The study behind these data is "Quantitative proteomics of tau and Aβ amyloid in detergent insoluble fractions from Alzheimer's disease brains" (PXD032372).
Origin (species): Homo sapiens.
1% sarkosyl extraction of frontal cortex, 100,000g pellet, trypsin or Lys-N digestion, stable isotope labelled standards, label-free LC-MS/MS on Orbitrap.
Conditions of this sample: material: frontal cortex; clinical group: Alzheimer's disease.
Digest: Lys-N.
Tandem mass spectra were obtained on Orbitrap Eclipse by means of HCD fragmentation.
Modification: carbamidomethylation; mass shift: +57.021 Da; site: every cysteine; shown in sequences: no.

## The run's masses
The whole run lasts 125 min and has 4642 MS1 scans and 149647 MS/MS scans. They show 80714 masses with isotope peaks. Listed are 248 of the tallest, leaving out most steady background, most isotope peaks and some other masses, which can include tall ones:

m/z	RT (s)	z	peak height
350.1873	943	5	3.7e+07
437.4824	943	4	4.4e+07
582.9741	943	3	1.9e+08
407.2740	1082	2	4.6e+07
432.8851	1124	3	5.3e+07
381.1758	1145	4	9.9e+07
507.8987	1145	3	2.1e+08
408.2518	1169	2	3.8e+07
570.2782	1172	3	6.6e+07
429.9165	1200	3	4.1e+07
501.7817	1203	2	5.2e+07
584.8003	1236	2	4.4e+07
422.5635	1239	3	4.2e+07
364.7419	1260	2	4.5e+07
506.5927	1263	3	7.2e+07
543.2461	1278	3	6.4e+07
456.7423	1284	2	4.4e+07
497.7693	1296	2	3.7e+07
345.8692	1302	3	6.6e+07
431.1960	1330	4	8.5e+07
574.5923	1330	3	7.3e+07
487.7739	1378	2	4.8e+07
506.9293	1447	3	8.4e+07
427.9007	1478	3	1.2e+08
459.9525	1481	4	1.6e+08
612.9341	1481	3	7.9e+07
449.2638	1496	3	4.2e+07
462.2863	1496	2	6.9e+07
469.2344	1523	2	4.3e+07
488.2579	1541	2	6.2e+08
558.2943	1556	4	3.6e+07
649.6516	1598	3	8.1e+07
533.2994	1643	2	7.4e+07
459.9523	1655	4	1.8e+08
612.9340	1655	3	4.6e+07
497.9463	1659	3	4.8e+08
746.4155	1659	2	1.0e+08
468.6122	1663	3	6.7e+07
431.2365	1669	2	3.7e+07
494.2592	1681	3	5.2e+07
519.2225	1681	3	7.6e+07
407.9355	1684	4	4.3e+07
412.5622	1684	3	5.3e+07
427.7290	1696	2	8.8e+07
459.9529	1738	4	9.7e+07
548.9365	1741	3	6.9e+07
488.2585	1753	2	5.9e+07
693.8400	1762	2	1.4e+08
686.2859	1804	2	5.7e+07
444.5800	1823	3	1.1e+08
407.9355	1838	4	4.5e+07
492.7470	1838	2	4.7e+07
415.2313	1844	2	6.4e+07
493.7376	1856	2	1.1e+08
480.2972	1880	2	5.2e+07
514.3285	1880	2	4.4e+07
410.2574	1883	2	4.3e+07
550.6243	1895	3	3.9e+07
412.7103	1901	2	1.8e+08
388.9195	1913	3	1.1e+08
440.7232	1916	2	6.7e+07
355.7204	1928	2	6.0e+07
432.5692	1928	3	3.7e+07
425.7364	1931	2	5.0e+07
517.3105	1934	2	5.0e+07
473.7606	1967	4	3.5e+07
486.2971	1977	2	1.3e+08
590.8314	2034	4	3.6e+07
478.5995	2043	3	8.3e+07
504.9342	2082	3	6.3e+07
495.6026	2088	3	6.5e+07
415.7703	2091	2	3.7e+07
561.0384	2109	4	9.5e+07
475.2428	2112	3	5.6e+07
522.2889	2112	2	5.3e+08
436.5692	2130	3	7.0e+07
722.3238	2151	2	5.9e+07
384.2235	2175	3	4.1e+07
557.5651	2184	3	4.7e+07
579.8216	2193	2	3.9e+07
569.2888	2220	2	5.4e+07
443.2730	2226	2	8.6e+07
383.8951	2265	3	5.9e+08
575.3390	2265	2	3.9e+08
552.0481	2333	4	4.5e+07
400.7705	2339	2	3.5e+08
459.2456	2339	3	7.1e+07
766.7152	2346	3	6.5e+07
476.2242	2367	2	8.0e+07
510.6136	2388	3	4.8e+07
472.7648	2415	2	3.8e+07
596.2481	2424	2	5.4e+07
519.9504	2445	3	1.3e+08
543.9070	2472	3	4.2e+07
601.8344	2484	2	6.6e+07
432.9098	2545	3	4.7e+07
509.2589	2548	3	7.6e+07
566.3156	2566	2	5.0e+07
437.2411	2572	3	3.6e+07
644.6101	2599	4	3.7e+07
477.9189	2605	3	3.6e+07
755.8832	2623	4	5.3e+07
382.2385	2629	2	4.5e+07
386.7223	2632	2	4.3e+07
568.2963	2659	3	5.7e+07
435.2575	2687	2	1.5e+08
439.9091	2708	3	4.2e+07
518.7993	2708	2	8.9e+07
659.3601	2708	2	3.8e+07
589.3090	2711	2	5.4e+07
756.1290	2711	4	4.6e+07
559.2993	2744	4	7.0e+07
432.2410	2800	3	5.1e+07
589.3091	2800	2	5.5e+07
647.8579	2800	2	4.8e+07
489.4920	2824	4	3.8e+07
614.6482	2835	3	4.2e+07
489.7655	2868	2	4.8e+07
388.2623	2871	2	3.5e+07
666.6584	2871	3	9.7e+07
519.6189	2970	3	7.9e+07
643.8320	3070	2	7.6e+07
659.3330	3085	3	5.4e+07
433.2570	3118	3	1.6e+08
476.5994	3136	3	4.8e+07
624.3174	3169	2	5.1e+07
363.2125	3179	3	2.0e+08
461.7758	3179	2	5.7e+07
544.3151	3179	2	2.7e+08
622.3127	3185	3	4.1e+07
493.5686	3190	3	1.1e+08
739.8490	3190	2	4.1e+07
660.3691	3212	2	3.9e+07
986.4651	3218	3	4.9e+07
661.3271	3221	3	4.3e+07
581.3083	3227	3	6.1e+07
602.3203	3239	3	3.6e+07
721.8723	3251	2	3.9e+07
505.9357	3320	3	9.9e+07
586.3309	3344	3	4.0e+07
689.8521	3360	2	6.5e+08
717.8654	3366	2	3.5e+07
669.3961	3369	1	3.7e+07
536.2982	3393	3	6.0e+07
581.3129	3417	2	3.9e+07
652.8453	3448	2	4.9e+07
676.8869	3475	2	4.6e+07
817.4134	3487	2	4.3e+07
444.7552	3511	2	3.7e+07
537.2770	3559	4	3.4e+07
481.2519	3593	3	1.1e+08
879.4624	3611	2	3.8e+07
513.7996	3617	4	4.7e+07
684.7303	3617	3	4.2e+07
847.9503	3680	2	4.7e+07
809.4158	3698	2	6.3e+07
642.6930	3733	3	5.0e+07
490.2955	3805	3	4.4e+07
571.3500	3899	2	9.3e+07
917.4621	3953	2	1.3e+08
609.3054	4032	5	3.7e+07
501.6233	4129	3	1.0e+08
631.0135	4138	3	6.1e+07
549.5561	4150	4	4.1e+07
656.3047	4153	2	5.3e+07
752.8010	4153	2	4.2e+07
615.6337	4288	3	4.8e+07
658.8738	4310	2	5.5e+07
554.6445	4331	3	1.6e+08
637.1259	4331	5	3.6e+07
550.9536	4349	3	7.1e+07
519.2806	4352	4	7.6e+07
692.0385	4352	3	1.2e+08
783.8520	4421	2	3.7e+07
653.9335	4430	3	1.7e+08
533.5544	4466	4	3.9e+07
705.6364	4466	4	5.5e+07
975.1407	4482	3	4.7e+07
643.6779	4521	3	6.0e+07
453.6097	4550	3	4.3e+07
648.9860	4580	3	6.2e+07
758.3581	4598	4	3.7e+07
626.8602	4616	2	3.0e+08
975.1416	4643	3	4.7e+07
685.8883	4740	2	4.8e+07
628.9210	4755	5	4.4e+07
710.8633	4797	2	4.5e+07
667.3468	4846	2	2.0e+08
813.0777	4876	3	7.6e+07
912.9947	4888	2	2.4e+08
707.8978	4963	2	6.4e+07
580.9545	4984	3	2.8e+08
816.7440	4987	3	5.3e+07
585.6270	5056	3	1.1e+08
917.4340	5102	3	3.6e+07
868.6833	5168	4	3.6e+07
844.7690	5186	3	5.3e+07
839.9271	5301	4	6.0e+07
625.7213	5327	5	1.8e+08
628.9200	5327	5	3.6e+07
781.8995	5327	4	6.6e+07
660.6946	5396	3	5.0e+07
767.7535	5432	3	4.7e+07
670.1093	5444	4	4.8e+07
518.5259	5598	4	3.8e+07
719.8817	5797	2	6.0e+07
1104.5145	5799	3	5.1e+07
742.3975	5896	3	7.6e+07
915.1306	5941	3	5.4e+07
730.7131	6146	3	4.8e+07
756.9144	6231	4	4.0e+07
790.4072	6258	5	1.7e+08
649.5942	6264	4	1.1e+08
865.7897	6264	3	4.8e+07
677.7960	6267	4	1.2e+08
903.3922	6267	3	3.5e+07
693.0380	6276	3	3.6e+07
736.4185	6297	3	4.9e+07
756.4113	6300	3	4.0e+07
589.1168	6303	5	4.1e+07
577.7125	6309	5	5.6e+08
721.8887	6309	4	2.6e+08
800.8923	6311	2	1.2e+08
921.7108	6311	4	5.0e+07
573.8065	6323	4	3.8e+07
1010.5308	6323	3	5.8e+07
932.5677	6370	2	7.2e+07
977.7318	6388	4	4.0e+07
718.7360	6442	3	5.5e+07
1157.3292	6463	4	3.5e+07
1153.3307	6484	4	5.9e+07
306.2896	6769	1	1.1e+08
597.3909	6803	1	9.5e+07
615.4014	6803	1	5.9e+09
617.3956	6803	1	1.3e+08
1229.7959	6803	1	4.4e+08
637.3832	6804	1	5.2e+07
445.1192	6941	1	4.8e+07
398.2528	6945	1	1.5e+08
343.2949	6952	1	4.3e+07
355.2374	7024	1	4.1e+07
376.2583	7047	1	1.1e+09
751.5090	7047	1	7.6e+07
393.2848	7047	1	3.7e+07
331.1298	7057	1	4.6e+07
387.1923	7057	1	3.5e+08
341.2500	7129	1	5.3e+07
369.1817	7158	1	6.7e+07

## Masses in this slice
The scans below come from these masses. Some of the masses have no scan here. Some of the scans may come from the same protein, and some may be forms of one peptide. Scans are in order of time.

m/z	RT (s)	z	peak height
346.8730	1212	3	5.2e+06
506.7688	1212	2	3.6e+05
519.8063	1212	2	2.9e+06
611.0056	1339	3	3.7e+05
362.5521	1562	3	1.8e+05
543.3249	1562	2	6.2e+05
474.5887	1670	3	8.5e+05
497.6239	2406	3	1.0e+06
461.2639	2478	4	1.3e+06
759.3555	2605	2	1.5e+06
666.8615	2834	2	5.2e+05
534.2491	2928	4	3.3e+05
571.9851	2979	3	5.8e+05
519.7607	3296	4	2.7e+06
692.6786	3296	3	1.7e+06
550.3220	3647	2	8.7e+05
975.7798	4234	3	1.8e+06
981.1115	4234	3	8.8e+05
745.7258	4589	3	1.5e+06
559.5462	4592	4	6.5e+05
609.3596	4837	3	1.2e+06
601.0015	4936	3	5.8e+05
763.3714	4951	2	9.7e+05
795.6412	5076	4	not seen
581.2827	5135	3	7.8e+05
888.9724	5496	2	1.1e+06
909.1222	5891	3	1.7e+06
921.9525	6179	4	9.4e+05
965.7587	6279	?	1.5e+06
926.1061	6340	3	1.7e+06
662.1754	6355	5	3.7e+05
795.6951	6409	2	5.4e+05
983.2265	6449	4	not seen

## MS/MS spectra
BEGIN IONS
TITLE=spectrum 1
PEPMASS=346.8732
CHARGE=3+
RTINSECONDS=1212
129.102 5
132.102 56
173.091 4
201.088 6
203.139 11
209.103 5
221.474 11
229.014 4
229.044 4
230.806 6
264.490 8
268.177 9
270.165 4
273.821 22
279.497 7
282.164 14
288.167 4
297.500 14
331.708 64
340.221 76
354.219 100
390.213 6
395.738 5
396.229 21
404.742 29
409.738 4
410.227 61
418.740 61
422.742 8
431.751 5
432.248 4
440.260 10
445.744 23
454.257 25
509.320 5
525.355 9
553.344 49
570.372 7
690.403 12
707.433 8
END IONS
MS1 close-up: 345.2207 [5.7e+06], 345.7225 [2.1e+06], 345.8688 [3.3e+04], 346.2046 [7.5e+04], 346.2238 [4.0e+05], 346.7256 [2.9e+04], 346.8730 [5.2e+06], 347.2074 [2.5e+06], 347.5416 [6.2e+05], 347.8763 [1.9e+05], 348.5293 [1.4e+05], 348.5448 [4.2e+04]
Assigned peaks: 132.102 -> y1, 203.139 -> y2, 570.372 -> b5, 707.433 -> b6, 354.219 -> b6²⁺, 418.740 -> b7²⁺, 454.257 -> b8²⁺, 268.177 -> b2-NH3, 553.344 -> b5-NH3, 690.403 -> b6-NH3, 409.738 -> b7-H2O²⁺, 410.227 -> b7-NH3²⁺, 445.744 -> b8-NH3²⁺, 173.091 -> internal TA, 201.088 -> internal EA, 209.103 -> internal AH
Peptide call: KRITAHEAL
Est. probability: 0.99

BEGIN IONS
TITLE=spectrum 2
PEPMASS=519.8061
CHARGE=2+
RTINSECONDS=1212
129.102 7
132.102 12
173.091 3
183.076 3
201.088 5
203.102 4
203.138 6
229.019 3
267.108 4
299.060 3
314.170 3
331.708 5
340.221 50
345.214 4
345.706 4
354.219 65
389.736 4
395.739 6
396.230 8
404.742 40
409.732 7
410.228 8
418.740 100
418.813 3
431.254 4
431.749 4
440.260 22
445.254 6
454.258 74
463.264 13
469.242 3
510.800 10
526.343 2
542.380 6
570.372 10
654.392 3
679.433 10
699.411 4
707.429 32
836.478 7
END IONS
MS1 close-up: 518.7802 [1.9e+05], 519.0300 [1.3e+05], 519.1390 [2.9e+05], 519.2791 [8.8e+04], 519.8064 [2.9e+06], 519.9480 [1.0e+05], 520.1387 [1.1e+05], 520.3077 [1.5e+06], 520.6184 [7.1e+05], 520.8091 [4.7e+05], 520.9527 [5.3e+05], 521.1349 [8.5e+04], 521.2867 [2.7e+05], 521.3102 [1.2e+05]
Same neutral mass as scan 1, in a different charge state and at about the same time. Shared peaks include that scan's b5, b6, b6²⁺, b7²⁺, b8²⁺, y1 and y2.
Assigned peaks: 132.102 -> y1, 203.138 -> y2, 469.242 -> y4, 570.372 -> b5, 707.429 -> b6, 354.219 -> b6²⁺, 836.478 -> b7, 418.740 -> b7²⁺, 454.258 -> b8²⁺, 314.170 -> y3-H2O, 345.214 -> b6-H2O²⁺, 345.706 -> b6-NH3²⁺, 409.732 -> b7-H2O²⁺, 410.228 -> b7-NH3²⁺, 445.254 -> b8-H2O²⁺, 542.380 -> a5, 679.433 -> a6, 510.800 -> parent-H2O²⁺, 173.091 -> internal TA, 183.076 -> internal EA-H2O, 201.088 -> internal EA, 267.108 -> internal HE
Peptide call: KRITAHEAL
Est. probability: 0.99

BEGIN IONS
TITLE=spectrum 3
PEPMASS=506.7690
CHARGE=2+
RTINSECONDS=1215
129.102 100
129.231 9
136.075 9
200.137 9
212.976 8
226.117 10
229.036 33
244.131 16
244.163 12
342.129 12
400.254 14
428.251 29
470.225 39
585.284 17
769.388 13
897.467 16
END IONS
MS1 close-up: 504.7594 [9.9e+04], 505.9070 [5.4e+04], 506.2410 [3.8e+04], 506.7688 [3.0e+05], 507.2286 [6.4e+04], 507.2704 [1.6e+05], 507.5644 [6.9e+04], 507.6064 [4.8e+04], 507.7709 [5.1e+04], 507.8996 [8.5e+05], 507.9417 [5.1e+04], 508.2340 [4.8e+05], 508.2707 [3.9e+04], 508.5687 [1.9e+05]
Assigned peaks: 244.163 -> y2, 585.284 -> y5, 200.137 -> b2, 428.251 -> b4, 769.388 -> b7, 897.467 -> b8, 470.225 -> y4-H2O, 400.254 -> a4, 342.129 -> internal PED
Peptide call: KAEVPEDKP
Est. probability: 0.98

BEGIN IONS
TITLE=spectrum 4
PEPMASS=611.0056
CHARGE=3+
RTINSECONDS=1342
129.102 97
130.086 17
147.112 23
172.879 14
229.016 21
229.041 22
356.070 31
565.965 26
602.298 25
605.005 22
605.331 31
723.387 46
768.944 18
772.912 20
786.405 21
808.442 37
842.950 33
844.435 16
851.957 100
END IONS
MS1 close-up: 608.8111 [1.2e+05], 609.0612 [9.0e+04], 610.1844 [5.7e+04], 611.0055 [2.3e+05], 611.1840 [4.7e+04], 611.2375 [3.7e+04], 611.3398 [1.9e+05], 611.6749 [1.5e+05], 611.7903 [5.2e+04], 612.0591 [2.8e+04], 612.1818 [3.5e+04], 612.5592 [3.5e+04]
Assigned peaks: 147.112 -> y1, 723.387 -> y12²⁺, 772.912 -> y13²⁺, 808.442 -> y14²⁺, 851.957 -> y15²⁺, 786.405 -> b14²⁺, 842.950 -> b15²⁺, 129.102 -> y1-H2O, 130.086 -> y1-NH3, 605.005 -> parent-H2O³⁺, 605.331 -> parent-NH3³⁺
Peptide call: KSAVSDKQDRLNQTLK
Est. probability: 0.90

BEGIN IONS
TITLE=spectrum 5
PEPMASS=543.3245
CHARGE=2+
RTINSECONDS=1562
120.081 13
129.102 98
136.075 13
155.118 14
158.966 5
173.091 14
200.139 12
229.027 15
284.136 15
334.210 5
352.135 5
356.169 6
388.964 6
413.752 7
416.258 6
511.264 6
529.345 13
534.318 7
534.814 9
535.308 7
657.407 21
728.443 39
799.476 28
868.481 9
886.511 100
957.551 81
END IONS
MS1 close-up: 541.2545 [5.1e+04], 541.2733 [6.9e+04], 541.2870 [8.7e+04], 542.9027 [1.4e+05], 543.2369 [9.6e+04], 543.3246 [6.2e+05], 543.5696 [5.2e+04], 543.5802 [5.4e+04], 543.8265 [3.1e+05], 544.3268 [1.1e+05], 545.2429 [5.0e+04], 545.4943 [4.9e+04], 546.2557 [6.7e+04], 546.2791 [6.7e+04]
Assigned peaks: 416.258 -> y3, 529.345 -> y4, 657.407 -> y5, 728.443 -> y6, 799.476 -> y7, 886.511 -> y8, 957.551 -> y9, 200.139 -> b2, 413.752 -> b8²⁺, 534.318 -> parent-H2O²⁺, 534.814 -> parent-NH3²⁺
Peptide call: KASAAQLRIQ
Est. probability: 0.99

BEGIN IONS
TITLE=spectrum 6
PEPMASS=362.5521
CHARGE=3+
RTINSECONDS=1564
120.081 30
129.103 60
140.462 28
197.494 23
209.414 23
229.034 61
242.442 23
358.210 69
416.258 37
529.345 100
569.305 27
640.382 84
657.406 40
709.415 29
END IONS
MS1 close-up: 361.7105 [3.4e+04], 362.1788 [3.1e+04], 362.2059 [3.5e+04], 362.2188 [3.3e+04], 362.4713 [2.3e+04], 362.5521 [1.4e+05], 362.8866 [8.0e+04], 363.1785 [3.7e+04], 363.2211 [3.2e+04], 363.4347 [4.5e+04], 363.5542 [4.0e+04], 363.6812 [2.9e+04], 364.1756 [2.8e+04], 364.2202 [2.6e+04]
The same neutral mass as scan 5, at another charge and at about the same time. Recurring here: scan 5's y3, y4 and y5.
Assigned peaks: 416.258 -> y3, 529.345 -> y4, 657.406 -> y5, 358.210 -> b4, 640.382 -> y5-NH3
Peptide call: KASAAQLRIQ
Est. probability: 0.90

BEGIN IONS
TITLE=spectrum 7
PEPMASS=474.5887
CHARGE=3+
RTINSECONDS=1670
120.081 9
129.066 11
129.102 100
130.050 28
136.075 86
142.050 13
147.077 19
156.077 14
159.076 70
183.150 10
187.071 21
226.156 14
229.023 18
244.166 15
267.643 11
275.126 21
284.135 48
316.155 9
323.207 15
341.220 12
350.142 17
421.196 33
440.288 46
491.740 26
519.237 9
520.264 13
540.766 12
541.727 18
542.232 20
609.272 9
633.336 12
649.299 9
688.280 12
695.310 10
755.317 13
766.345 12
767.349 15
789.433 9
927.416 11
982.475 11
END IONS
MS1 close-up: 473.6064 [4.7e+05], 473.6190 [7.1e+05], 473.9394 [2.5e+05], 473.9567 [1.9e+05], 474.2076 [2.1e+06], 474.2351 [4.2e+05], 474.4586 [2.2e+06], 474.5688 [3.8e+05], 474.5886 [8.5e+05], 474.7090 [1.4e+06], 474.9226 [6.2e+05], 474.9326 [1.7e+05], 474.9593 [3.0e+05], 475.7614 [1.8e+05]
Assigned peaks: 440.288 -> y4, 789.433 -> y7, 633.336 -> b6, 982.475 -> b9, 491.740 -> b9²⁺, 323.207 -> internal PPK, 136.075 -> Y immonium
Peptide call: KVGQGYPHDPPKV
Est. probability: 0.60

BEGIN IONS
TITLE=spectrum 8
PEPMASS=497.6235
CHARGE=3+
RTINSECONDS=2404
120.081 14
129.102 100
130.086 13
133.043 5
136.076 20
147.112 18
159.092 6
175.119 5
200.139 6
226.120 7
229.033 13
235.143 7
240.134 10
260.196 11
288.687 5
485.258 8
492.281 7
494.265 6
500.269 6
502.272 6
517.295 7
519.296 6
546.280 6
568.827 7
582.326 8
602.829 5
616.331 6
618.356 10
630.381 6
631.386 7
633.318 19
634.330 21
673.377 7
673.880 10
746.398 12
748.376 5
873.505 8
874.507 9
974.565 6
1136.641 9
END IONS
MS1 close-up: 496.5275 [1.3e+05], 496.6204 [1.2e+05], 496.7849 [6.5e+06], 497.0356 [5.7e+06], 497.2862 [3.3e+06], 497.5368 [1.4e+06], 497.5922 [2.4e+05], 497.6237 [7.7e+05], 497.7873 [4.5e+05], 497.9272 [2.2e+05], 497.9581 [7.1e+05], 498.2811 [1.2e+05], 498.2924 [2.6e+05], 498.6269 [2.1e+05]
Assigned peaks: 147.112 -> y1, 260.196 -> y2, 517.295 -> y4, 630.381 -> y5, 873.505 -> y7, 519.296 -> b4, 618.356 -> b5, 974.565 -> b8, 616.331 -> b10²⁺, 129.102 -> y1-H2O, 130.086 -> y1-NH3, 500.269 -> y4-NH3, 673.377 -> y11-NH3²⁺, 240.134 -> b2-NH3, 120.081 -> b2-H2O²⁺, 502.272 -> b4-NH3, 136.076 -> Y immonium, 673.880 -> y11-NH3²⁺ isotope
Peptide call: KQVYVDKLQELK
Est. probability: 0.99

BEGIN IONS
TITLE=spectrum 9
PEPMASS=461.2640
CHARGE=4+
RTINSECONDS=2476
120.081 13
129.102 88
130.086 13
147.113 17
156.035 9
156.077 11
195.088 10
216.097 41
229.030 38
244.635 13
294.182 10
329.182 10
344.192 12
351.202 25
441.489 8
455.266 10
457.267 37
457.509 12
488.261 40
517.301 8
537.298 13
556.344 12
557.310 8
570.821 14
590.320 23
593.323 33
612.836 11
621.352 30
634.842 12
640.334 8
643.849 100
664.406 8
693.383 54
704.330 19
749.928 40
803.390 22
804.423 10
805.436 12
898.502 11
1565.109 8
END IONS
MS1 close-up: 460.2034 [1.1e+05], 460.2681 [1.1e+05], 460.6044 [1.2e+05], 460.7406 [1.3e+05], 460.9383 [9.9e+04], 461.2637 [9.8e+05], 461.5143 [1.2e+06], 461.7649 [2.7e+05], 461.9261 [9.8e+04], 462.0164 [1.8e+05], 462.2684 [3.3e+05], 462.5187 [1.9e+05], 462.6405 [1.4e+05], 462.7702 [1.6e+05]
Assigned peaks: 147.113 -> y1, 294.182 -> y2, 351.202 -> y3, 488.261 -> y4, 244.635 -> y4²⁺, 593.323 -> y10²⁺, 643.849 -> y11²⁺, 693.383 -> y12²⁺, 749.928 -> y13²⁺, 344.192 -> b3, 556.344 -> b5, 570.821 -> b10²⁺, 621.352 -> b11²⁺, 129.102 -> y1-H2O, 130.086 -> y1-NH3, 634.842 -> y11-H2O²⁺, 805.436 -> y14-NH3²⁺, 612.836 -> b11-NH3²⁺, 195.088 -> internal HG, 216.097 -> internal SQ, 329.182 -> internal SQI, 120.081 -> F immonium
Peptide call: KSQIVTNVRNTIHGFK
Est. probability: 0.99

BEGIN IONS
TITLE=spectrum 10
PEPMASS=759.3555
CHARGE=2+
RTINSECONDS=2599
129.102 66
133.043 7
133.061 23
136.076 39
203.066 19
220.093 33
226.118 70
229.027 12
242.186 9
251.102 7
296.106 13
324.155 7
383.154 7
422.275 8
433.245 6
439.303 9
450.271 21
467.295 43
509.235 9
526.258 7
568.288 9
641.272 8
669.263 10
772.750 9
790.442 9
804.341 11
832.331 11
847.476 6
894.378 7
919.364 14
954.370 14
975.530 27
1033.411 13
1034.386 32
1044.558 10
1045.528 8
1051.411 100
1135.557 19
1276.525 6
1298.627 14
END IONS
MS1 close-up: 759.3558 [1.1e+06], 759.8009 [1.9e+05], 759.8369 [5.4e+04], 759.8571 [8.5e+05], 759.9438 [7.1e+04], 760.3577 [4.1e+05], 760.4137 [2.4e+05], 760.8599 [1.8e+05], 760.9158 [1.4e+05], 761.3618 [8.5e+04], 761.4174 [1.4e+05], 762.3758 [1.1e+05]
Assigned peaks: 133.061 -> y1, 220.093 -> y2, 383.154 -> y3, 954.370 -> y8, 1051.411 -> y9, 1276.525 -> y11, 242.186 -> b2, 467.295 -> b4, 790.442 -> b7, 847.476 -> b8, 975.530 -> b9, 1135.557 -> b10, 568.288 -> b10²⁺, 1298.627 -> b11, 203.066 -> y2-NH3, 1033.411 -> y9-H2O, 1034.386 -> y9-NH3, 450.271 -> b4-NH3, 439.303 -> a4, 226.118 -> internal PQ, 251.102 -> internal YS, 324.155 -> internal PPE, 509.235 -> internal PPEGQ, 669.263 -> internal PPEGQC, 133.043 -> C(cam) immonium, 136.076 -> Y immonium
Peptide call: KLPQPPEGQCYSN
Est. probability: 0.99

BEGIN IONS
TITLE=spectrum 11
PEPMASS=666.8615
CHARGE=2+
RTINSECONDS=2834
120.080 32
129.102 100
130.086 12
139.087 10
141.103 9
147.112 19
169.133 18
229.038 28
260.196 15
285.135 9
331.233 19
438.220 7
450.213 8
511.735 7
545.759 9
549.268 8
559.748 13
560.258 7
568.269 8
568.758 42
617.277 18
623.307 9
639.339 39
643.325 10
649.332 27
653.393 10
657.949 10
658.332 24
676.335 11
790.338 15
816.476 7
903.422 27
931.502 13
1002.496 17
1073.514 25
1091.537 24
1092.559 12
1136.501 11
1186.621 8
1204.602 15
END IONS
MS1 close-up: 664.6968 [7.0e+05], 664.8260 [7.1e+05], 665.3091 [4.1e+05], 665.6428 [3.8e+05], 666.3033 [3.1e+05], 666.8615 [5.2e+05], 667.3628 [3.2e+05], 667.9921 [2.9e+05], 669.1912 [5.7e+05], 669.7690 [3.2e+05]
Assigned peaks: 147.112 -> y1, 260.196 -> y2, 331.233 -> y3, 816.476 -> y8, 931.502 -> y9, 1091.537 -> y10, 1204.602 -> y11, 790.338 -> b7, 903.422 -> b8, 1002.496 -> b9, 1073.514 -> b10, 1186.621 -> b11, 129.102 -> y1-H2O, 130.086 -> y1-NH3
Peptide call: KLCDSGELVAIK
Est. probability: 0.99

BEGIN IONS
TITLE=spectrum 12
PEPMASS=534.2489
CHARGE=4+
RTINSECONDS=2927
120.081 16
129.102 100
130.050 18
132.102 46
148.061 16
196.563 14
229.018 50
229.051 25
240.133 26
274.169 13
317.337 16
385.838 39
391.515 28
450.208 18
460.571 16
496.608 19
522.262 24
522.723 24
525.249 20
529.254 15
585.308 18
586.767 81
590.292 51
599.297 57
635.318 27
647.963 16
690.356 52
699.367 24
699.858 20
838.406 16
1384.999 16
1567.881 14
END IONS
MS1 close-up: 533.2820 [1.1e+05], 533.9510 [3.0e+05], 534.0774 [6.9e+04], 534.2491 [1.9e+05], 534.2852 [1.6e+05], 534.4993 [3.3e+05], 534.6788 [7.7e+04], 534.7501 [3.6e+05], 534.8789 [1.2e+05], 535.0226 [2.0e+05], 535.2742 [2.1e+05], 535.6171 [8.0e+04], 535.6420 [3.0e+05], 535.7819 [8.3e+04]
Assigned peaks: 148.061 -> y1, 529.254 -> b8²⁺, 586.767 -> b9²⁺, 391.515 -> b9³⁺, 130.050 -> y1-H2O
Peptide call: KDERYDHLDPTEMEKVE
Est. probability: 0.90

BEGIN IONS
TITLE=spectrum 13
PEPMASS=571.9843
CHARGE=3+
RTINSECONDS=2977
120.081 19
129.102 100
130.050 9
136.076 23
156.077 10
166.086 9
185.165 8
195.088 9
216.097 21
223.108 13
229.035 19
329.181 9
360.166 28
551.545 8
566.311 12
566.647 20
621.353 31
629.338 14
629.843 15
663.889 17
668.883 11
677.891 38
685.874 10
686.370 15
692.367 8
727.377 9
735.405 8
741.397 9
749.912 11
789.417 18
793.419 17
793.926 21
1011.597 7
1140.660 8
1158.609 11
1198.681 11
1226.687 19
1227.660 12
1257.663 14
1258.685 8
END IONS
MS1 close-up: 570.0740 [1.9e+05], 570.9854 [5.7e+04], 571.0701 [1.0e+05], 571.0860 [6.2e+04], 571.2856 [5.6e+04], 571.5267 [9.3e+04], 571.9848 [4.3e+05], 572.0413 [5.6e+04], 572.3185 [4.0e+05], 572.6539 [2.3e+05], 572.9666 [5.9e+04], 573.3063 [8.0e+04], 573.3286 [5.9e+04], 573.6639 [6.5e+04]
Against scan 9, the neutral mass is about 128.10 Da lighter. The peaks in common include that scan's b11²⁺. Moved by the same mass, divided by the ion's charge: scan 9's y2 to 166.086 (y1 here), y3 to 223.108 (y2 here), y4 to 360.166 (y3 here), y12²⁺ to 629.338 (y11²⁺ here), y13²⁺ to 685.874 (y12²⁺ here).
Assigned peaks: 166.086 -> y1, 223.108 -> y2, 360.166 -> y3, 1158.609 -> y10, 1257.663 -> y11, 629.338 -> y11²⁺, 685.874 -> y12²⁺, 749.912 -> y13²⁺, 793.419 -> y14²⁺, 1140.660 -> b10, 621.353 -> b11²⁺, 677.891 -> b12²⁺, 741.397 -> y13-NH3²⁺, 668.883 -> b12-H2O²⁺, 566.311 -> parent-NH3³⁺, 329.181 -> internal SQI, 120.081 -> F immonium, 566.647 -> parent-NH3³⁺ isotope, 629.843 -> y11²⁺ isotope, 686.370 -> y12²⁺ isotope, 793.926 -> y14²⁺ isotope
Peptide call: KSQIVTNVRNTIHGF
Est. probability: 0.99

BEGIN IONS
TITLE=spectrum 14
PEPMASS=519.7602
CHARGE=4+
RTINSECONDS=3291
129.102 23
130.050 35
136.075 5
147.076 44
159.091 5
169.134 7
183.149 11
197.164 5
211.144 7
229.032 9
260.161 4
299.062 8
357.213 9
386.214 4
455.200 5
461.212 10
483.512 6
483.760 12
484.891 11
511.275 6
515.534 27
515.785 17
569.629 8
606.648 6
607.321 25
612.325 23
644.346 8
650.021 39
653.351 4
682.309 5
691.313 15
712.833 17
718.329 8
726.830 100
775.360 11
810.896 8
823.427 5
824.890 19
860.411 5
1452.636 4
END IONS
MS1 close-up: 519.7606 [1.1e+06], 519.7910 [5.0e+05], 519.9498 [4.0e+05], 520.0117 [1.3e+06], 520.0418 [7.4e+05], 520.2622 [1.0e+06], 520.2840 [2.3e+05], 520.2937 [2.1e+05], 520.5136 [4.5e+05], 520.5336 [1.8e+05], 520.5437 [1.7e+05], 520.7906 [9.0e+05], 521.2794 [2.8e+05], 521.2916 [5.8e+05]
Assigned peaks: 147.076 -> y1, 260.161 -> y2, 357.213 -> y3, 691.313 -> b11²⁺, 461.212 -> b11³⁺, 726.830 -> b12²⁺, 484.891 -> b12³⁺, 775.360 -> b13²⁺, 824.890 -> b14²⁺, 860.411 -> b15²⁺, 130.050 -> y1-NH3, 682.309 -> b11-H2O²⁺, 183.149 -> internal PL-CO, 211.144 -> internal PL, 159.091 -> W immonium
Peptide call: KWQNVHFHCSGAPVAPLQ
Est. probability: 0.90

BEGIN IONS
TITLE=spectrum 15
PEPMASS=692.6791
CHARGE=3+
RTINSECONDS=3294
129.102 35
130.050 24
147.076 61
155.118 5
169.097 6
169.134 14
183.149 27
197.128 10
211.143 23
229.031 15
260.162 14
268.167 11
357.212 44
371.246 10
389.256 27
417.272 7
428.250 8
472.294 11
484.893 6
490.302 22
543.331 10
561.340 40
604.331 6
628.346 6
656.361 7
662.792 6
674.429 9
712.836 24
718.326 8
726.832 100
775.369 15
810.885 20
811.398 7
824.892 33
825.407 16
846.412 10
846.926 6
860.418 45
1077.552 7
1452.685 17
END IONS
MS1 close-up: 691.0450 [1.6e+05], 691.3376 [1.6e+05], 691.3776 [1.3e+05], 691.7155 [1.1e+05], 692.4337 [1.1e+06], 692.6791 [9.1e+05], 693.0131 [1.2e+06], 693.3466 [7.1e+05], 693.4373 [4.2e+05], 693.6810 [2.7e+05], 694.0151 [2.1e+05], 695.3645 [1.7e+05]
The same neutral mass as scan 14, at another charge and at about the same time. Shared peaks include scan 14's b12²⁺, b13²⁺, b14²⁺, b15²⁺, y1, y2 and y3.
Assigned peaks: 147.076 -> y1, 260.162 -> y2, 357.212 -> y3, 428.250 -> y4, 656.361 -> b5, 1077.552 -> b8, 662.792 -> b10²⁺, 1452.685 -> b12, 726.832 -> b12²⁺, 775.369 -> b13²⁺, 824.892 -> b14²⁺, 860.418 -> b15²⁺, 130.050 -> y1-NH3, 718.326 -> b12-NH3²⁺, 169.097 -> internal AP, 169.134 -> internal PV-CO, 183.149 -> internal PL-CO, 197.128 -> internal PV, 211.143 -> internal PL, 268.167 -> internal APV
Peptide call: KWQNVHFHCSGAPVAPLQ
Est. probability: 0.99

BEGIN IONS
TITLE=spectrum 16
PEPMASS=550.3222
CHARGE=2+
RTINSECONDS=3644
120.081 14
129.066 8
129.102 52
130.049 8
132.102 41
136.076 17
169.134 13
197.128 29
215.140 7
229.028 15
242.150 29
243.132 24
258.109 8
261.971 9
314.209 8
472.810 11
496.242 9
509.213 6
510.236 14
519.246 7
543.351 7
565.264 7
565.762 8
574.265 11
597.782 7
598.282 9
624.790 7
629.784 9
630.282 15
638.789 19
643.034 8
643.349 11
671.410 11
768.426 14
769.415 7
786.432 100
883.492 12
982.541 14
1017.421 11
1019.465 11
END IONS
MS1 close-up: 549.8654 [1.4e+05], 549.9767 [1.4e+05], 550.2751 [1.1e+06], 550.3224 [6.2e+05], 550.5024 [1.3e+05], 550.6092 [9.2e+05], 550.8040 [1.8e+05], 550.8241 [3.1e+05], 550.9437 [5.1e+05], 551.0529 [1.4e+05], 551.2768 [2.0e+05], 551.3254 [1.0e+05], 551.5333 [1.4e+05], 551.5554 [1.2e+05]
Assigned peaks: 314.209 -> y3, 543.351 -> b5, 671.410 -> b6, 786.432 -> b7, 883.492 -> b8, 982.541 -> b9, 768.426 -> b7-H2O, 769.415 -> b7-NH3
Peptide call: KLSLTQDPVV
Est. probability: 0.99

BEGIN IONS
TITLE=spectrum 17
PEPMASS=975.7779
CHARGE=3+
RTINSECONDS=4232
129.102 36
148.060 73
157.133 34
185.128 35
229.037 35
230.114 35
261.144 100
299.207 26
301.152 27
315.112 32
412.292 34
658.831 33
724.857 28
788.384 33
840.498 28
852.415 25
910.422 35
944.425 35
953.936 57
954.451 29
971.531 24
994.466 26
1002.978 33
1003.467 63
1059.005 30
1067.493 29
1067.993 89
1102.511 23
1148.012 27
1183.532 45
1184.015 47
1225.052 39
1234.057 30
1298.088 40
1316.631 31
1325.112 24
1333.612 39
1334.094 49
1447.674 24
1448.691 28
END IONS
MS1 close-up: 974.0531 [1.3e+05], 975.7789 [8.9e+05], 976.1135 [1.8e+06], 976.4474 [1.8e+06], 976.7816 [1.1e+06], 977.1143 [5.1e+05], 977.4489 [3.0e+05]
Assigned peaks: 148.060 -> y1, 261.144 -> y2, 299.207 -> b3, 412.292 -> b4, 840.498 -> b8, 971.531 -> b9, 1316.631 -> b12, 658.831 -> b12²⁺, 1447.674 -> b13, 788.384 -> b14²⁺, 852.415 -> b15²⁺, 1002.978 -> b18²⁺, 1067.493 -> b19²⁺, 944.425 -> b17-H2O²⁺, 994.466 -> b18-NH3²⁺, 1225.052 -> b22-NH3²⁺, 301.152 -> internal ATQ
Peptide call: KAVIKNADMSEEMQQDSVECATQALE
Est. probability: 0.90

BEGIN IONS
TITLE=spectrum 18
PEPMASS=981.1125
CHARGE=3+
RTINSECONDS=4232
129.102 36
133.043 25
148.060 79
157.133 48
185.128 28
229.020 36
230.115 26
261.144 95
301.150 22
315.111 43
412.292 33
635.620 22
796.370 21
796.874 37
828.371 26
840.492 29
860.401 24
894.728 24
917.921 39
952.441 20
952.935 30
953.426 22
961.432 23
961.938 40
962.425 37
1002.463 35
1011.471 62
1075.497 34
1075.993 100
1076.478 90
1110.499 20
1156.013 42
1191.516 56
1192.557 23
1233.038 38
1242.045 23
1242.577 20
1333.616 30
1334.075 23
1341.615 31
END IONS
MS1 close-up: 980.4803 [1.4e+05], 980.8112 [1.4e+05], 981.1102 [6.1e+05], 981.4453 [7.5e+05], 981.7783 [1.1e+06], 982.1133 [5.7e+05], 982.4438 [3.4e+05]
Against scan 17, this peptide measures about 16.00 Da heavier. Recurring here: that scan's b4, b8, y1 and y2. Moved by the same mass, divided by the ion's charge: scan 17's b14²⁺ to 796.370, b15²⁺ to 860.401, b19²⁺ to 1075.497.
Assigned peaks: 148.060 -> y1, 261.144 -> y2, 412.292 -> b4, 840.492 -> b8, 796.370 -> b14²⁺, 860.401 -> b15²⁺, 917.921 -> b16²⁺, 961.432 -> b17²⁺, 1075.497 -> b19²⁺, 1002.463 -> y9-H2O, 1233.038 -> b22-NH3²⁺, 301.150 -> internal ATQ, 133.043 -> C(cam) immonium, 796.874 -> b14²⁺ isotope, 961.938 -> b17²⁺ isotope
Peptide call: KAVIKNADMSEEM(+15.99)QQDSVECATQALE
Est. probability: 0.50
Close rivals: KAVIKNADM(+15.99)SEEMQQDSVECATQALE 0.40
Localization is not certain.

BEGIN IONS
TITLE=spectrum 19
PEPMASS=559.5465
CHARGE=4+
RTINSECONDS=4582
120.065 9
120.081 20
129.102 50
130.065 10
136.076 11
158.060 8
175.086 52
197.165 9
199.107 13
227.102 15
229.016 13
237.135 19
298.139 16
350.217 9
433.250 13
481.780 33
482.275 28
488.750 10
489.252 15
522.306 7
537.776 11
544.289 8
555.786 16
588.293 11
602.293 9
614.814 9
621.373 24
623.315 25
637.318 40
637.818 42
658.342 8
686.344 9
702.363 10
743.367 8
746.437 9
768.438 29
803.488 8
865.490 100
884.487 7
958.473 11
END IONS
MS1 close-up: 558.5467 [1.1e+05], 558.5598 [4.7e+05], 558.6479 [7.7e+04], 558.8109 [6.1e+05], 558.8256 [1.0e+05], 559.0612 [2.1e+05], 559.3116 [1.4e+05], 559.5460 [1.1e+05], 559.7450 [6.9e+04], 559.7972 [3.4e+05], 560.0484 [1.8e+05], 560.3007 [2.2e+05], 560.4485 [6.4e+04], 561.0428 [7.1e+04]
Assigned peaks: 120.065 -> y1, 522.306 -> y4, 621.373 -> y5, 768.438 -> y6, 865.490 -> y7, 433.250 -> y7²⁺, 481.780 -> y8²⁺, 588.293 -> b5, 488.750 -> b8²⁺, 637.318 -> b11²⁺, 958.473 -> b8-H2O, 199.107 -> internal PE-CO, 227.102 -> internal PE, 298.139 -> internal PEA, 746.437 -> internal PFVRFV, 120.081 -> F immonium, 136.076 -> Y immonium, 637.818 -> b11²⁺ isotope
Peptide call: KIECGPKYPEAPPFVRFVT
Est. probability: 0.90

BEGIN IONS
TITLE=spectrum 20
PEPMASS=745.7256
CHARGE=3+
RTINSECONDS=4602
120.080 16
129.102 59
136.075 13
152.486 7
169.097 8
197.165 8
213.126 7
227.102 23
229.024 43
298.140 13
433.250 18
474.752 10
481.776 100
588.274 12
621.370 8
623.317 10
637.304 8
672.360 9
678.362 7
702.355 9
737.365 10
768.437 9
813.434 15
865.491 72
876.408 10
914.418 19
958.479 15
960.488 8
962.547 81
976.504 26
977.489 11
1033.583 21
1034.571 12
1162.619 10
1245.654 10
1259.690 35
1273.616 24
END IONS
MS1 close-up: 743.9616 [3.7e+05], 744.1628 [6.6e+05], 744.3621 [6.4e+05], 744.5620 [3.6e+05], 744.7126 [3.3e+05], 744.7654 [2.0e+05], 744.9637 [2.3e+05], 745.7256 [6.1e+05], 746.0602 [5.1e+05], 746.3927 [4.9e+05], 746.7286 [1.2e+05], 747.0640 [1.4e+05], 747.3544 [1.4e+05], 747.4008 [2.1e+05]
The same neutral mass as scan 19, in a different charge state and at about the same time. Recurring here: scan 19's b11²⁺, y5, y6, y7, y7²⁺ and y8²⁺.
Assigned peaks: 621.370 -> y5, 768.437 -> y6, 865.491 -> y7, 433.250 -> y7²⁺, 962.547 -> y8, 481.776 -> y8²⁺, 1033.583 -> y9, 1162.619 -> y10, 1259.690 -> y11, 588.274 -> b5, 813.434 -> b7, 976.504 -> b8, 1273.616 -> b11, 637.304 -> b11²⁺, 958.479 -> b8-H2O, 169.097 -> internal AP, 227.102 -> internal PE, 298.140 -> internal PEA, 120.080 -> F immonium, 136.075 -> Y immonium
Peptide call: KIECGPKYPEAPPFVRFVT
Est. probability: 0.99

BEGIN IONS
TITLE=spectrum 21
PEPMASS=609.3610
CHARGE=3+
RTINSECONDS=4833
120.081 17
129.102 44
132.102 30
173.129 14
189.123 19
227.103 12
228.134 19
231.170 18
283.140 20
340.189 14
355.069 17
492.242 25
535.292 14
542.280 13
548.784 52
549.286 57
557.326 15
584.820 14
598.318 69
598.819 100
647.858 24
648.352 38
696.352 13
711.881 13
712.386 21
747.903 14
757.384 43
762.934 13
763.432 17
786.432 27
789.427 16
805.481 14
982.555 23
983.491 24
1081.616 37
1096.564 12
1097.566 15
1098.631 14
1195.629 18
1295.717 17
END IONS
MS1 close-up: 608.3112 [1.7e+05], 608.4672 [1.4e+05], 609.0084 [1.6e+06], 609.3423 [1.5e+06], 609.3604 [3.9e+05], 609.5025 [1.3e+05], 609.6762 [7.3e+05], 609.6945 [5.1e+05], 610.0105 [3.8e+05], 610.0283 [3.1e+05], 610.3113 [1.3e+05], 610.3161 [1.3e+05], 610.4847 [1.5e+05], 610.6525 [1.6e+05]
Assigned peaks: 189.123 -> y2, 786.432 -> b7, 982.555 -> b9, 1081.616 -> b10, 762.934 -> b14²⁺, 763.432 -> b14²⁺ isotope
Peptide call: KLSLTQDPVVKVSEIVA
Est. probability: 0.90

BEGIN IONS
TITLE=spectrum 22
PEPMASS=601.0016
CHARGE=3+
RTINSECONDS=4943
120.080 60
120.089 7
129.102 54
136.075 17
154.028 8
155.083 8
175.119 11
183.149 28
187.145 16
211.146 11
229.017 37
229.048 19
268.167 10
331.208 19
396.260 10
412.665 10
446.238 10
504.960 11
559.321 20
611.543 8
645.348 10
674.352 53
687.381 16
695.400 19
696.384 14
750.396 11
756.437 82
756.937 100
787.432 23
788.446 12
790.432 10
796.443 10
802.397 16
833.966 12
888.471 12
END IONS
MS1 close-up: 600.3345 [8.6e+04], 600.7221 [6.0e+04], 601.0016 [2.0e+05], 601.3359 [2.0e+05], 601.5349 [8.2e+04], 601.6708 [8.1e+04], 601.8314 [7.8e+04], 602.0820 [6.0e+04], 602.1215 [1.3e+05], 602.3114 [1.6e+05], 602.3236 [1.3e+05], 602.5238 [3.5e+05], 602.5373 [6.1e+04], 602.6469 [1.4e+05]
Assigned peaks: 175.119 -> y1, 331.208 -> y3, 446.238 -> y4, 559.321 -> y5, 674.352 -> y6, 787.432 -> y7, 888.471 -> y8, 396.260 -> b4, 695.400 -> b7, 268.167 -> internal PGL, 120.080 -> F immonium
Peptide call: KPGLPTTFATLDIDGVR
Est. probability: 0.99

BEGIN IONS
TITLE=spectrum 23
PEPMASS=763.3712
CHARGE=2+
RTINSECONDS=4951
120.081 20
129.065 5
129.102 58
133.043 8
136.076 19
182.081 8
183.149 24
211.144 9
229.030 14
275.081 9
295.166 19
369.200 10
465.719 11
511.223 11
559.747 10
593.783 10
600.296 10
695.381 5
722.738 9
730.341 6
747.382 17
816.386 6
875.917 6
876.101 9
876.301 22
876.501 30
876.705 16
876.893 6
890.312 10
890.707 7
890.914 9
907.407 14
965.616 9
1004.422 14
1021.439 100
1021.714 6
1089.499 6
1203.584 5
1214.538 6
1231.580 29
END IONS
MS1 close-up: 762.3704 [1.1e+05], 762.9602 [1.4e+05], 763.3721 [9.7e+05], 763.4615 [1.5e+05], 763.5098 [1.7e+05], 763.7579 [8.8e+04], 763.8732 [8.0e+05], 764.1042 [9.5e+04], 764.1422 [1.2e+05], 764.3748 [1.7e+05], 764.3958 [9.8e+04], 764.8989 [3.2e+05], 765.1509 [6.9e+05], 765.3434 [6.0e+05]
Assigned peaks: 182.081 -> y1, 295.166 -> y2, 600.296 -> b5, 907.407 -> b7, 1021.439 -> b8, 511.223 -> b8²⁺, 559.747 -> b9²⁺, 1231.580 -> b10, 730.341 -> b6-NH3, 1004.422 -> b8-NH3, 1214.538 -> b10-NH3, 1203.584 -> a10, 183.149 -> internal PI-CO, 211.144 -> internal PI, 275.081 -> internal CN, 120.081 -> F immonium, 133.043 -> C(cam) immonium, 136.076 -> Y immonium
Peptide call: KELDNFCNPIIY
Est. probability: 0.99

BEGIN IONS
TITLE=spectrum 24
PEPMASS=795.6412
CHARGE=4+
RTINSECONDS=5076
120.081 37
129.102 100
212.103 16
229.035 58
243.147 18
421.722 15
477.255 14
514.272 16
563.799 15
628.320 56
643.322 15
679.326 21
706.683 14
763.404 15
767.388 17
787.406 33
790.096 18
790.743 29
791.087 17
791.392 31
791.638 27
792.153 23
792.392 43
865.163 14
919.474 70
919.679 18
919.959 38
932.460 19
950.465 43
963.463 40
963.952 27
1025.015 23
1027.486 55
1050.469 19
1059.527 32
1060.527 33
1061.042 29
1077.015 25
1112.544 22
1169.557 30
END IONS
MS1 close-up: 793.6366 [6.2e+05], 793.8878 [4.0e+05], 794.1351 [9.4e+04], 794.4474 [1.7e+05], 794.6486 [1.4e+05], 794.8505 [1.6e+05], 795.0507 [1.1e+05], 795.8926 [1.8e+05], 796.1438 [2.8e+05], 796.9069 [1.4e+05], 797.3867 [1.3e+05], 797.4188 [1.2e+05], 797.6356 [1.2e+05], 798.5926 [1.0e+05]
Assigned peaks: 1027.486 -> y16²⁺, 1077.015 -> y17²⁺, 1112.544 -> y18²⁺, 1169.557 -> y19²⁺, 643.322 -> b5, 421.722 -> b7²⁺, 514.272 -> b9²⁺, 563.799 -> b10²⁺, 628.320 -> b11²⁺, 791.392 -> parent-NH3⁴⁺, 1060.527 -> parent³⁺, 120.081 -> F immonium, 791.638 -> parent-NH3⁴⁺ isotope
Peptide call: KERNDAKNAVEEYVYDFRDRLGTVYE
Est. probability: 0.60

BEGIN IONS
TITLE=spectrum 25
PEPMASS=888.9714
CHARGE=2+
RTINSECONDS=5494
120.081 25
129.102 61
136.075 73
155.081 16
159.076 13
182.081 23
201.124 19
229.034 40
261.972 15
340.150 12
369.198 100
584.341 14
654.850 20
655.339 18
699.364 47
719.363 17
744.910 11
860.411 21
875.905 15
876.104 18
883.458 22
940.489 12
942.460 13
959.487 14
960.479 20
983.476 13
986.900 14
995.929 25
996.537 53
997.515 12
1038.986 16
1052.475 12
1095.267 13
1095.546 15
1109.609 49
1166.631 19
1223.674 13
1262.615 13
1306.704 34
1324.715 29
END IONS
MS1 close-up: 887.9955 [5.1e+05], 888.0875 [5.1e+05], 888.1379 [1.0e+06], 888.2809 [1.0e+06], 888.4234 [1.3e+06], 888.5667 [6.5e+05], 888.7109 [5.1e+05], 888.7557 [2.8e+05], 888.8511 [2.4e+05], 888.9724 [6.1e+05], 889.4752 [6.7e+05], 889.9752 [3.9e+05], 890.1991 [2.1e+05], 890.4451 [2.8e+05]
Assigned peaks: 182.081 -> y1, 340.150 -> y3, 584.341 -> b5, 699.364 -> b6, 883.458 -> b8, 996.537 -> b9, 1109.609 -> b10, 1166.631 -> b11, 1223.674 -> b12, 1324.715 -> b13, 1306.704 -> b13-H2O, 136.075 -> Y immonium
Peptide call: KDLVQDPSLLGGTISAY
Est. probability: 0.99

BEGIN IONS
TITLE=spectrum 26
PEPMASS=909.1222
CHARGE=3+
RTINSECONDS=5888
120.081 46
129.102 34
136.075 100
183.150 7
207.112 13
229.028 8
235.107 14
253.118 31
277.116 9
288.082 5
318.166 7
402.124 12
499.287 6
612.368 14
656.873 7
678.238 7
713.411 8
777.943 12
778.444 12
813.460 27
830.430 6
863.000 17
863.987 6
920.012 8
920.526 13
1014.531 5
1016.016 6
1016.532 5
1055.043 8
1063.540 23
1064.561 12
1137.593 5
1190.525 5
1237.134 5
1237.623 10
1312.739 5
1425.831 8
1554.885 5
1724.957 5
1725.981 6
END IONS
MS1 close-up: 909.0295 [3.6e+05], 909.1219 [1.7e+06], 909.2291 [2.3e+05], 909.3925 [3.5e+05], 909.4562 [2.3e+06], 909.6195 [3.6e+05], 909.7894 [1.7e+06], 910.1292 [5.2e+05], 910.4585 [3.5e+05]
Assigned peaks: 253.118 -> y2, 499.287 -> b4, 612.368 -> b5, 1312.739 -> b11, 656.873 -> b11²⁺, 1425.831 -> b12, 713.411 -> b12²⁺, 1554.885 -> b13, 777.943 -> b13²⁺, 813.460 -> b14²⁺, 1724.957 -> b15, 863.000 -> b15²⁺, 920.012 -> b16²⁺, 1063.540 -> b19²⁺, 1237.134 -> b22²⁺, 235.107 -> y2-H2O, 120.081 -> b2-H2O²⁺, 1055.043 -> b19-NH3²⁺, 277.116 -> internal FE, 288.082 -> internal N(+0.98)GD, 402.124 -> internal NN(+0.98)GD, 136.075 -> Y immonium, 778.444 -> b13²⁺ isotope
Peptide call: KQEIIKTTEQLIEAVNN(+0.98)GDFEAYA
Est. probability: 0.85

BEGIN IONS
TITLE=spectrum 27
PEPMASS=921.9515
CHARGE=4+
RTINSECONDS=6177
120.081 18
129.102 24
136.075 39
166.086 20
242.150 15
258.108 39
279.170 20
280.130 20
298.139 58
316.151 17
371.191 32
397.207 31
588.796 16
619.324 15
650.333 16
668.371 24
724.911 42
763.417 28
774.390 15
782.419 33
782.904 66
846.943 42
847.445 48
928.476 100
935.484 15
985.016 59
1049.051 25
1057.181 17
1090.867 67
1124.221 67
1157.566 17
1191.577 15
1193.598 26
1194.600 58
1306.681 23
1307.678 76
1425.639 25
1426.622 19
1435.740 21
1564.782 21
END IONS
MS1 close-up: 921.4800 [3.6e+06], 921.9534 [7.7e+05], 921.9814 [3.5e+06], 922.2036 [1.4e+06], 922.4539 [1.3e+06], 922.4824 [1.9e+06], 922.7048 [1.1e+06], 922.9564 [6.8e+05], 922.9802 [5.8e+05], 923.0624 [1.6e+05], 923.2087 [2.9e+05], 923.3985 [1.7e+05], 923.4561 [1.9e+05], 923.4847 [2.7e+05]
Assigned peaks: 668.371 -> y12²⁺, 724.911 -> y13²⁺, 782.419 -> y14²⁺, 846.943 -> y15²⁺, 928.476 -> y16²⁺, 619.324 -> y16³⁺, 985.016 -> y17²⁺, 1049.051 -> y18²⁺, 1057.181 -> y26³⁺, 1090.867 -> y27³⁺, 1157.566 -> y29³⁺, 316.151 -> b3, 1425.639 -> b12, 298.139 -> b3-H2O, 397.207 -> b4-H2O, 242.150 -> internal QL, 120.081 -> F immonium, 136.075 -> Y immonium, 847.445 -> y15²⁺ isotope
Peptide call: (+42.01)-ATTVTCTRFTDEYQLYEDIGKGAFSVVRRCV
Est. probability: 0.90
Another precursor seems to contribute: KMAATFIGNSTAIQELF, charge 2, m/z 921.48; its peaks: 166.086 -> y1, 279.170 -> y2, 650.333 -> b6, 763.417 -> b7, 1193.598 -> b12, 1306.681 -> b13

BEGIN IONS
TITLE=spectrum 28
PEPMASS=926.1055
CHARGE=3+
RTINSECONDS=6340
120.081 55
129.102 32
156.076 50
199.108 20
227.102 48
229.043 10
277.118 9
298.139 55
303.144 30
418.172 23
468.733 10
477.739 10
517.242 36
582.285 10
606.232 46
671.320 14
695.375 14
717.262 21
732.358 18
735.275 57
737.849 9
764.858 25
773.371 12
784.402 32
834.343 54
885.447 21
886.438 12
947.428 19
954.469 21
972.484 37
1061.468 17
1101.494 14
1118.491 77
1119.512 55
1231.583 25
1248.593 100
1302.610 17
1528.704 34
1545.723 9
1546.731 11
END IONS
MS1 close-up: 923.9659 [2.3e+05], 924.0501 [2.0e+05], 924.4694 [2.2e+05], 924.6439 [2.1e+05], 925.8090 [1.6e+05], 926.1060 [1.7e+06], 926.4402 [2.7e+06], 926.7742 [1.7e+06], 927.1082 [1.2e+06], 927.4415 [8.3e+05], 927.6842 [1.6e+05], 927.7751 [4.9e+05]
Assigned peaks: 156.076 -> y1, 303.144 -> y2, 418.172 -> y3, 606.232 -> y5, 735.275 -> y6, 834.343 -> y7, 947.428 -> y8, 1061.468 -> y9, 1118.491 -> y10, 1231.583 -> y11, 1302.610 -> y12, 1528.704 -> y14, 764.858 -> y14²⁺, 517.242 -> b4, 671.320 -> b6, 784.402 -> b7, 885.447 -> b8, 972.484 -> b9, 1248.593 -> b11, 737.849 -> b13²⁺, 1545.723 -> b14, 773.371 -> b14²⁺, 717.262 -> y6-H2O, 954.469 -> b9-H2O, 477.739 -> b9-H2O²⁺, 199.108 -> internal EP-CO, 227.102 -> internal EP, 277.118 -> internal FE, 298.139 -> internal PEA, 582.285 -> internal PEALGN, 120.081 -> F immonium, 1546.731 -> b14 isotope
Peptide call: KICDPGLTSFEPEALGNLVEGMDFH
Est. probability: 0.99

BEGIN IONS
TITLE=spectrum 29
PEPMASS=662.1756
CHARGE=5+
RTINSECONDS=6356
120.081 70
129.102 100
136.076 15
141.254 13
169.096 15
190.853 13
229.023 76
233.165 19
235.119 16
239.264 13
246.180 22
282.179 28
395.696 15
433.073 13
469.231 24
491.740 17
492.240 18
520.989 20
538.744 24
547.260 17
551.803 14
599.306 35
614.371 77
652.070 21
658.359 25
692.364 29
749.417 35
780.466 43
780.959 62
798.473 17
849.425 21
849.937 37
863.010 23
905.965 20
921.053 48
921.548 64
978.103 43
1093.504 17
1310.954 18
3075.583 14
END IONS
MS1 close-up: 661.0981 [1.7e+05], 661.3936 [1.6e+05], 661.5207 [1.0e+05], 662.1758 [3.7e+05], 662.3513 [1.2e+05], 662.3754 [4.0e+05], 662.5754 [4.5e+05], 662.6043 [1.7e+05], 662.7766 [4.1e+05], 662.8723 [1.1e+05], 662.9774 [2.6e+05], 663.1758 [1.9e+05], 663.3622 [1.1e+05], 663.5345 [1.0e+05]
Assigned peaks: 246.180 -> y2, 780.466 -> y14²⁺, 921.053 -> y17²⁺, 614.371 -> y17³⁺, 652.070 -> y18³⁺, 129.102 -> b2²⁺, 658.359 -> b6, 1093.504 -> b9, 547.260 -> b9²⁺, 538.744 -> b9-NH3²⁺, 282.179 -> internal LPA, 120.081 -> F immonium, 921.548 -> y17²⁺ isotope
Peptide call: KKGSQECFQFILPALPHAIDLLRDAIVKV
Est. probability: 0.90

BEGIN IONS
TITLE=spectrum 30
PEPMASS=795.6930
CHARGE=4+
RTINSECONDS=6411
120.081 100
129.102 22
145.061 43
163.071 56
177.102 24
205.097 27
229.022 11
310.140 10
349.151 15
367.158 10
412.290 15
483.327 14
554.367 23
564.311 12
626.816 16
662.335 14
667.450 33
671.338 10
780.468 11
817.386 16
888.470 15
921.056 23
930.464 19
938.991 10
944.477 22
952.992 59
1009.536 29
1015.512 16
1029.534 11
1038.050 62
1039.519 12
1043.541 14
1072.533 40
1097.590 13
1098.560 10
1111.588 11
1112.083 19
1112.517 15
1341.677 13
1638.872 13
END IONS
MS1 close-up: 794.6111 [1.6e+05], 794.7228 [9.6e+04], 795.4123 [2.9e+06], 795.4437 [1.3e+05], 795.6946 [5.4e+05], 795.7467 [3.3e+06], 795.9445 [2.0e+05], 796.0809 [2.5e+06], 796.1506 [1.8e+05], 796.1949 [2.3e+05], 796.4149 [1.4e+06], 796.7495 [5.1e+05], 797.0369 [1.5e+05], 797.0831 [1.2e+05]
Assigned peaks: 780.468 -> y14²⁺, 921.056 -> y17²⁺, 120.081 -> F immonium
Peptide call: KGSQECFQFILPALPHAIDLLRDAIVKV picked at isotope +1
Est. probability: 0.60

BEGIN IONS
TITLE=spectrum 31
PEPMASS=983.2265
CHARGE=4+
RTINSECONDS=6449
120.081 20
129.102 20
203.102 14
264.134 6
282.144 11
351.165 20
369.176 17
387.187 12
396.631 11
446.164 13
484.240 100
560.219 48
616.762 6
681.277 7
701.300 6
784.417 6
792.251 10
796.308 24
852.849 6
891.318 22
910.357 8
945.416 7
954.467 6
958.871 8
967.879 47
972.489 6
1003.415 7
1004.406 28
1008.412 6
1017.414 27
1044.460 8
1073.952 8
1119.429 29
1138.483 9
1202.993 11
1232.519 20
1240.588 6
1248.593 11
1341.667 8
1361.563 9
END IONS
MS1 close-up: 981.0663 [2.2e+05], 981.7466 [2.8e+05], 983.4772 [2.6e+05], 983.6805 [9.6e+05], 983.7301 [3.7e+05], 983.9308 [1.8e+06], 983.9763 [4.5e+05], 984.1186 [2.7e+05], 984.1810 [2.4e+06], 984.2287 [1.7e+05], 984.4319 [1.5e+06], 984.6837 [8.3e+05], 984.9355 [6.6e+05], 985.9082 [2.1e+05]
Against scan 28, this peptide measures about 1153.58 Da heavier. Recurring here: that scan's b7, b9 and b11. Moved by the same mass, divided by the ion's charge: that scan's y14²⁺ to 1341.667 (y23²⁺ here).
Assigned peaks: 1341.667 -> y23²⁺, 784.417 -> b7, 972.489 -> b9, 1248.593 -> b11, 954.467 -> b9-H2O, 120.081 -> F immonium
Peptide call: KICDPGLTSFEPEALGNLVEGMDFHRFYFENLLA
Est. probability: 0.60

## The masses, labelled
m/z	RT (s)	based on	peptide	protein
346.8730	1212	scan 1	KRITAHEAL	CAMK2B
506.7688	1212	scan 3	KAEVPEDKP	HSPA4L
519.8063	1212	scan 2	KRITAHEAL	CAMK2B
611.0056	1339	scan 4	KSAVSDKQDRLNQTLK	HSPA4L
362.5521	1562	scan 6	KASAAQLRIQ	UBE2M
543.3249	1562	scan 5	KASAAQLRIQ	UBE2M
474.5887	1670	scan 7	KVGQGYPHDPPKV (uncertain)	UBE2M, if the peptide is right
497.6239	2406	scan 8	KQVYVDKLQELK	HSPA4L
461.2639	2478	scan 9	KSQIVTNVRNTIHGFK	HSPA4L
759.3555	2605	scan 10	KLPQPPEGQCYSN	UBE2V1
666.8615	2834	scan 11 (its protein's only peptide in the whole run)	KLCDSGELVAIK	GSK3B (rests on one peptide)
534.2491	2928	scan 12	KDERYDHLDPTEMEKVE	HSPA4L
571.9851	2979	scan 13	KSQIVTNVRNTIHGF	HSPA4L
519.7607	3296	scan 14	KWQNVHFHCSGAPVAPLQ	CAMK2B
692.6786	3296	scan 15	KWQNVHFHCSGAPVAPLQ	CAMK2B
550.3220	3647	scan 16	KLSLTQDPVV	HSPA4L
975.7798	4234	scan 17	KAVIKNADMSEEMQQDSVECATQALE	DYNLL1
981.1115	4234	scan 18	KAVIKNADMSEEM(+15.99)QQDSVECATQALE (site uncertain)	DYNLL1
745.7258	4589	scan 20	KIECGPKYPEAPPFVRFVT	UBE2V1
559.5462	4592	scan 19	KIECGPKYPEAPPFVRFVT	UBE2V1
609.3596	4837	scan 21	KLSLTQDPVVKVSEIVA	HSPA4L
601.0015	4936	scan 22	KPGLPTTFATLDIDGVR	GPHN
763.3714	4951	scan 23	KELDNFCNPIIY	HSPA4L
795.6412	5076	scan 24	KERNDAKNAVEEYVYDFRDRLGTVYE (uncertain)	HSPA4L, if the peptide is right
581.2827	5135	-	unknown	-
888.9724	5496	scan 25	KDLVQDPSLLGGTISAY	GPHN
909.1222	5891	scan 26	KQEIIKTTEQLIEAVNN(+0.98)GDFEAYA	CAMK2B
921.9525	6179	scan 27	(+42.01)-ATTVTCTRFTDEYQLYEDIGKGAFSVVRRCV	CAMK2B
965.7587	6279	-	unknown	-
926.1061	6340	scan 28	KICDPGLTSFEPEALGNLVEGMDFH	CAMK2B (or a close relative)
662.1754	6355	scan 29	KKGSQECFQFILPALPHAIDLLRDAIVKV	GPHN
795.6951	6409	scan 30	KGSQECFQFILPALPHAIDLLRDAIVKV picked at isotope +1 (uncertain)	GPHN, if the peptide is right
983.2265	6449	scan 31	KICDPGLTSFEPEALGNLVEGMDFHRFYFENLLA (uncertain)	CAMK2B, if the peptide is right

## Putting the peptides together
- Scans 1, 2, 14, 15, 26, 27 and 28: 5 peptides of Calcium/calmodulin-dependent protein kinase type II subunit beta (CAMK2B, Q13554). These scans cover residues 2-32, 259-267, 535-583 and 649-666 of its 666 residues. 1 of the peptides could also come from a close relative. Scan 31 may belong here too.
- Scans 3, 4, 8, 9, 12, 13, 16, 21 and 23: 9 peptides of Heat shock 70 kDa protein 4L (HSPA4L, O95757). These scans cover residues 53-68, 558-573, 671-682, 722-738, 757-773, 776-787 and 792-800 of its 839 residues. Scan 24 may belong here too.
- Scans 10, 19 and 20: 2 peptides of Ubiquitin-conjugating enzyme E2 variant 1 (UBE2V1, Q13404). These scans cover residues 68-86 and 135-147 of its 147 residues.
- Scans 22, 25 and 29: 3 peptides of Gephyrin (GPHN, Q9NQX3). These scans cover residues 40-56, 148-176 and 602-618 of its 736 residues. Scan 30 may belong here too.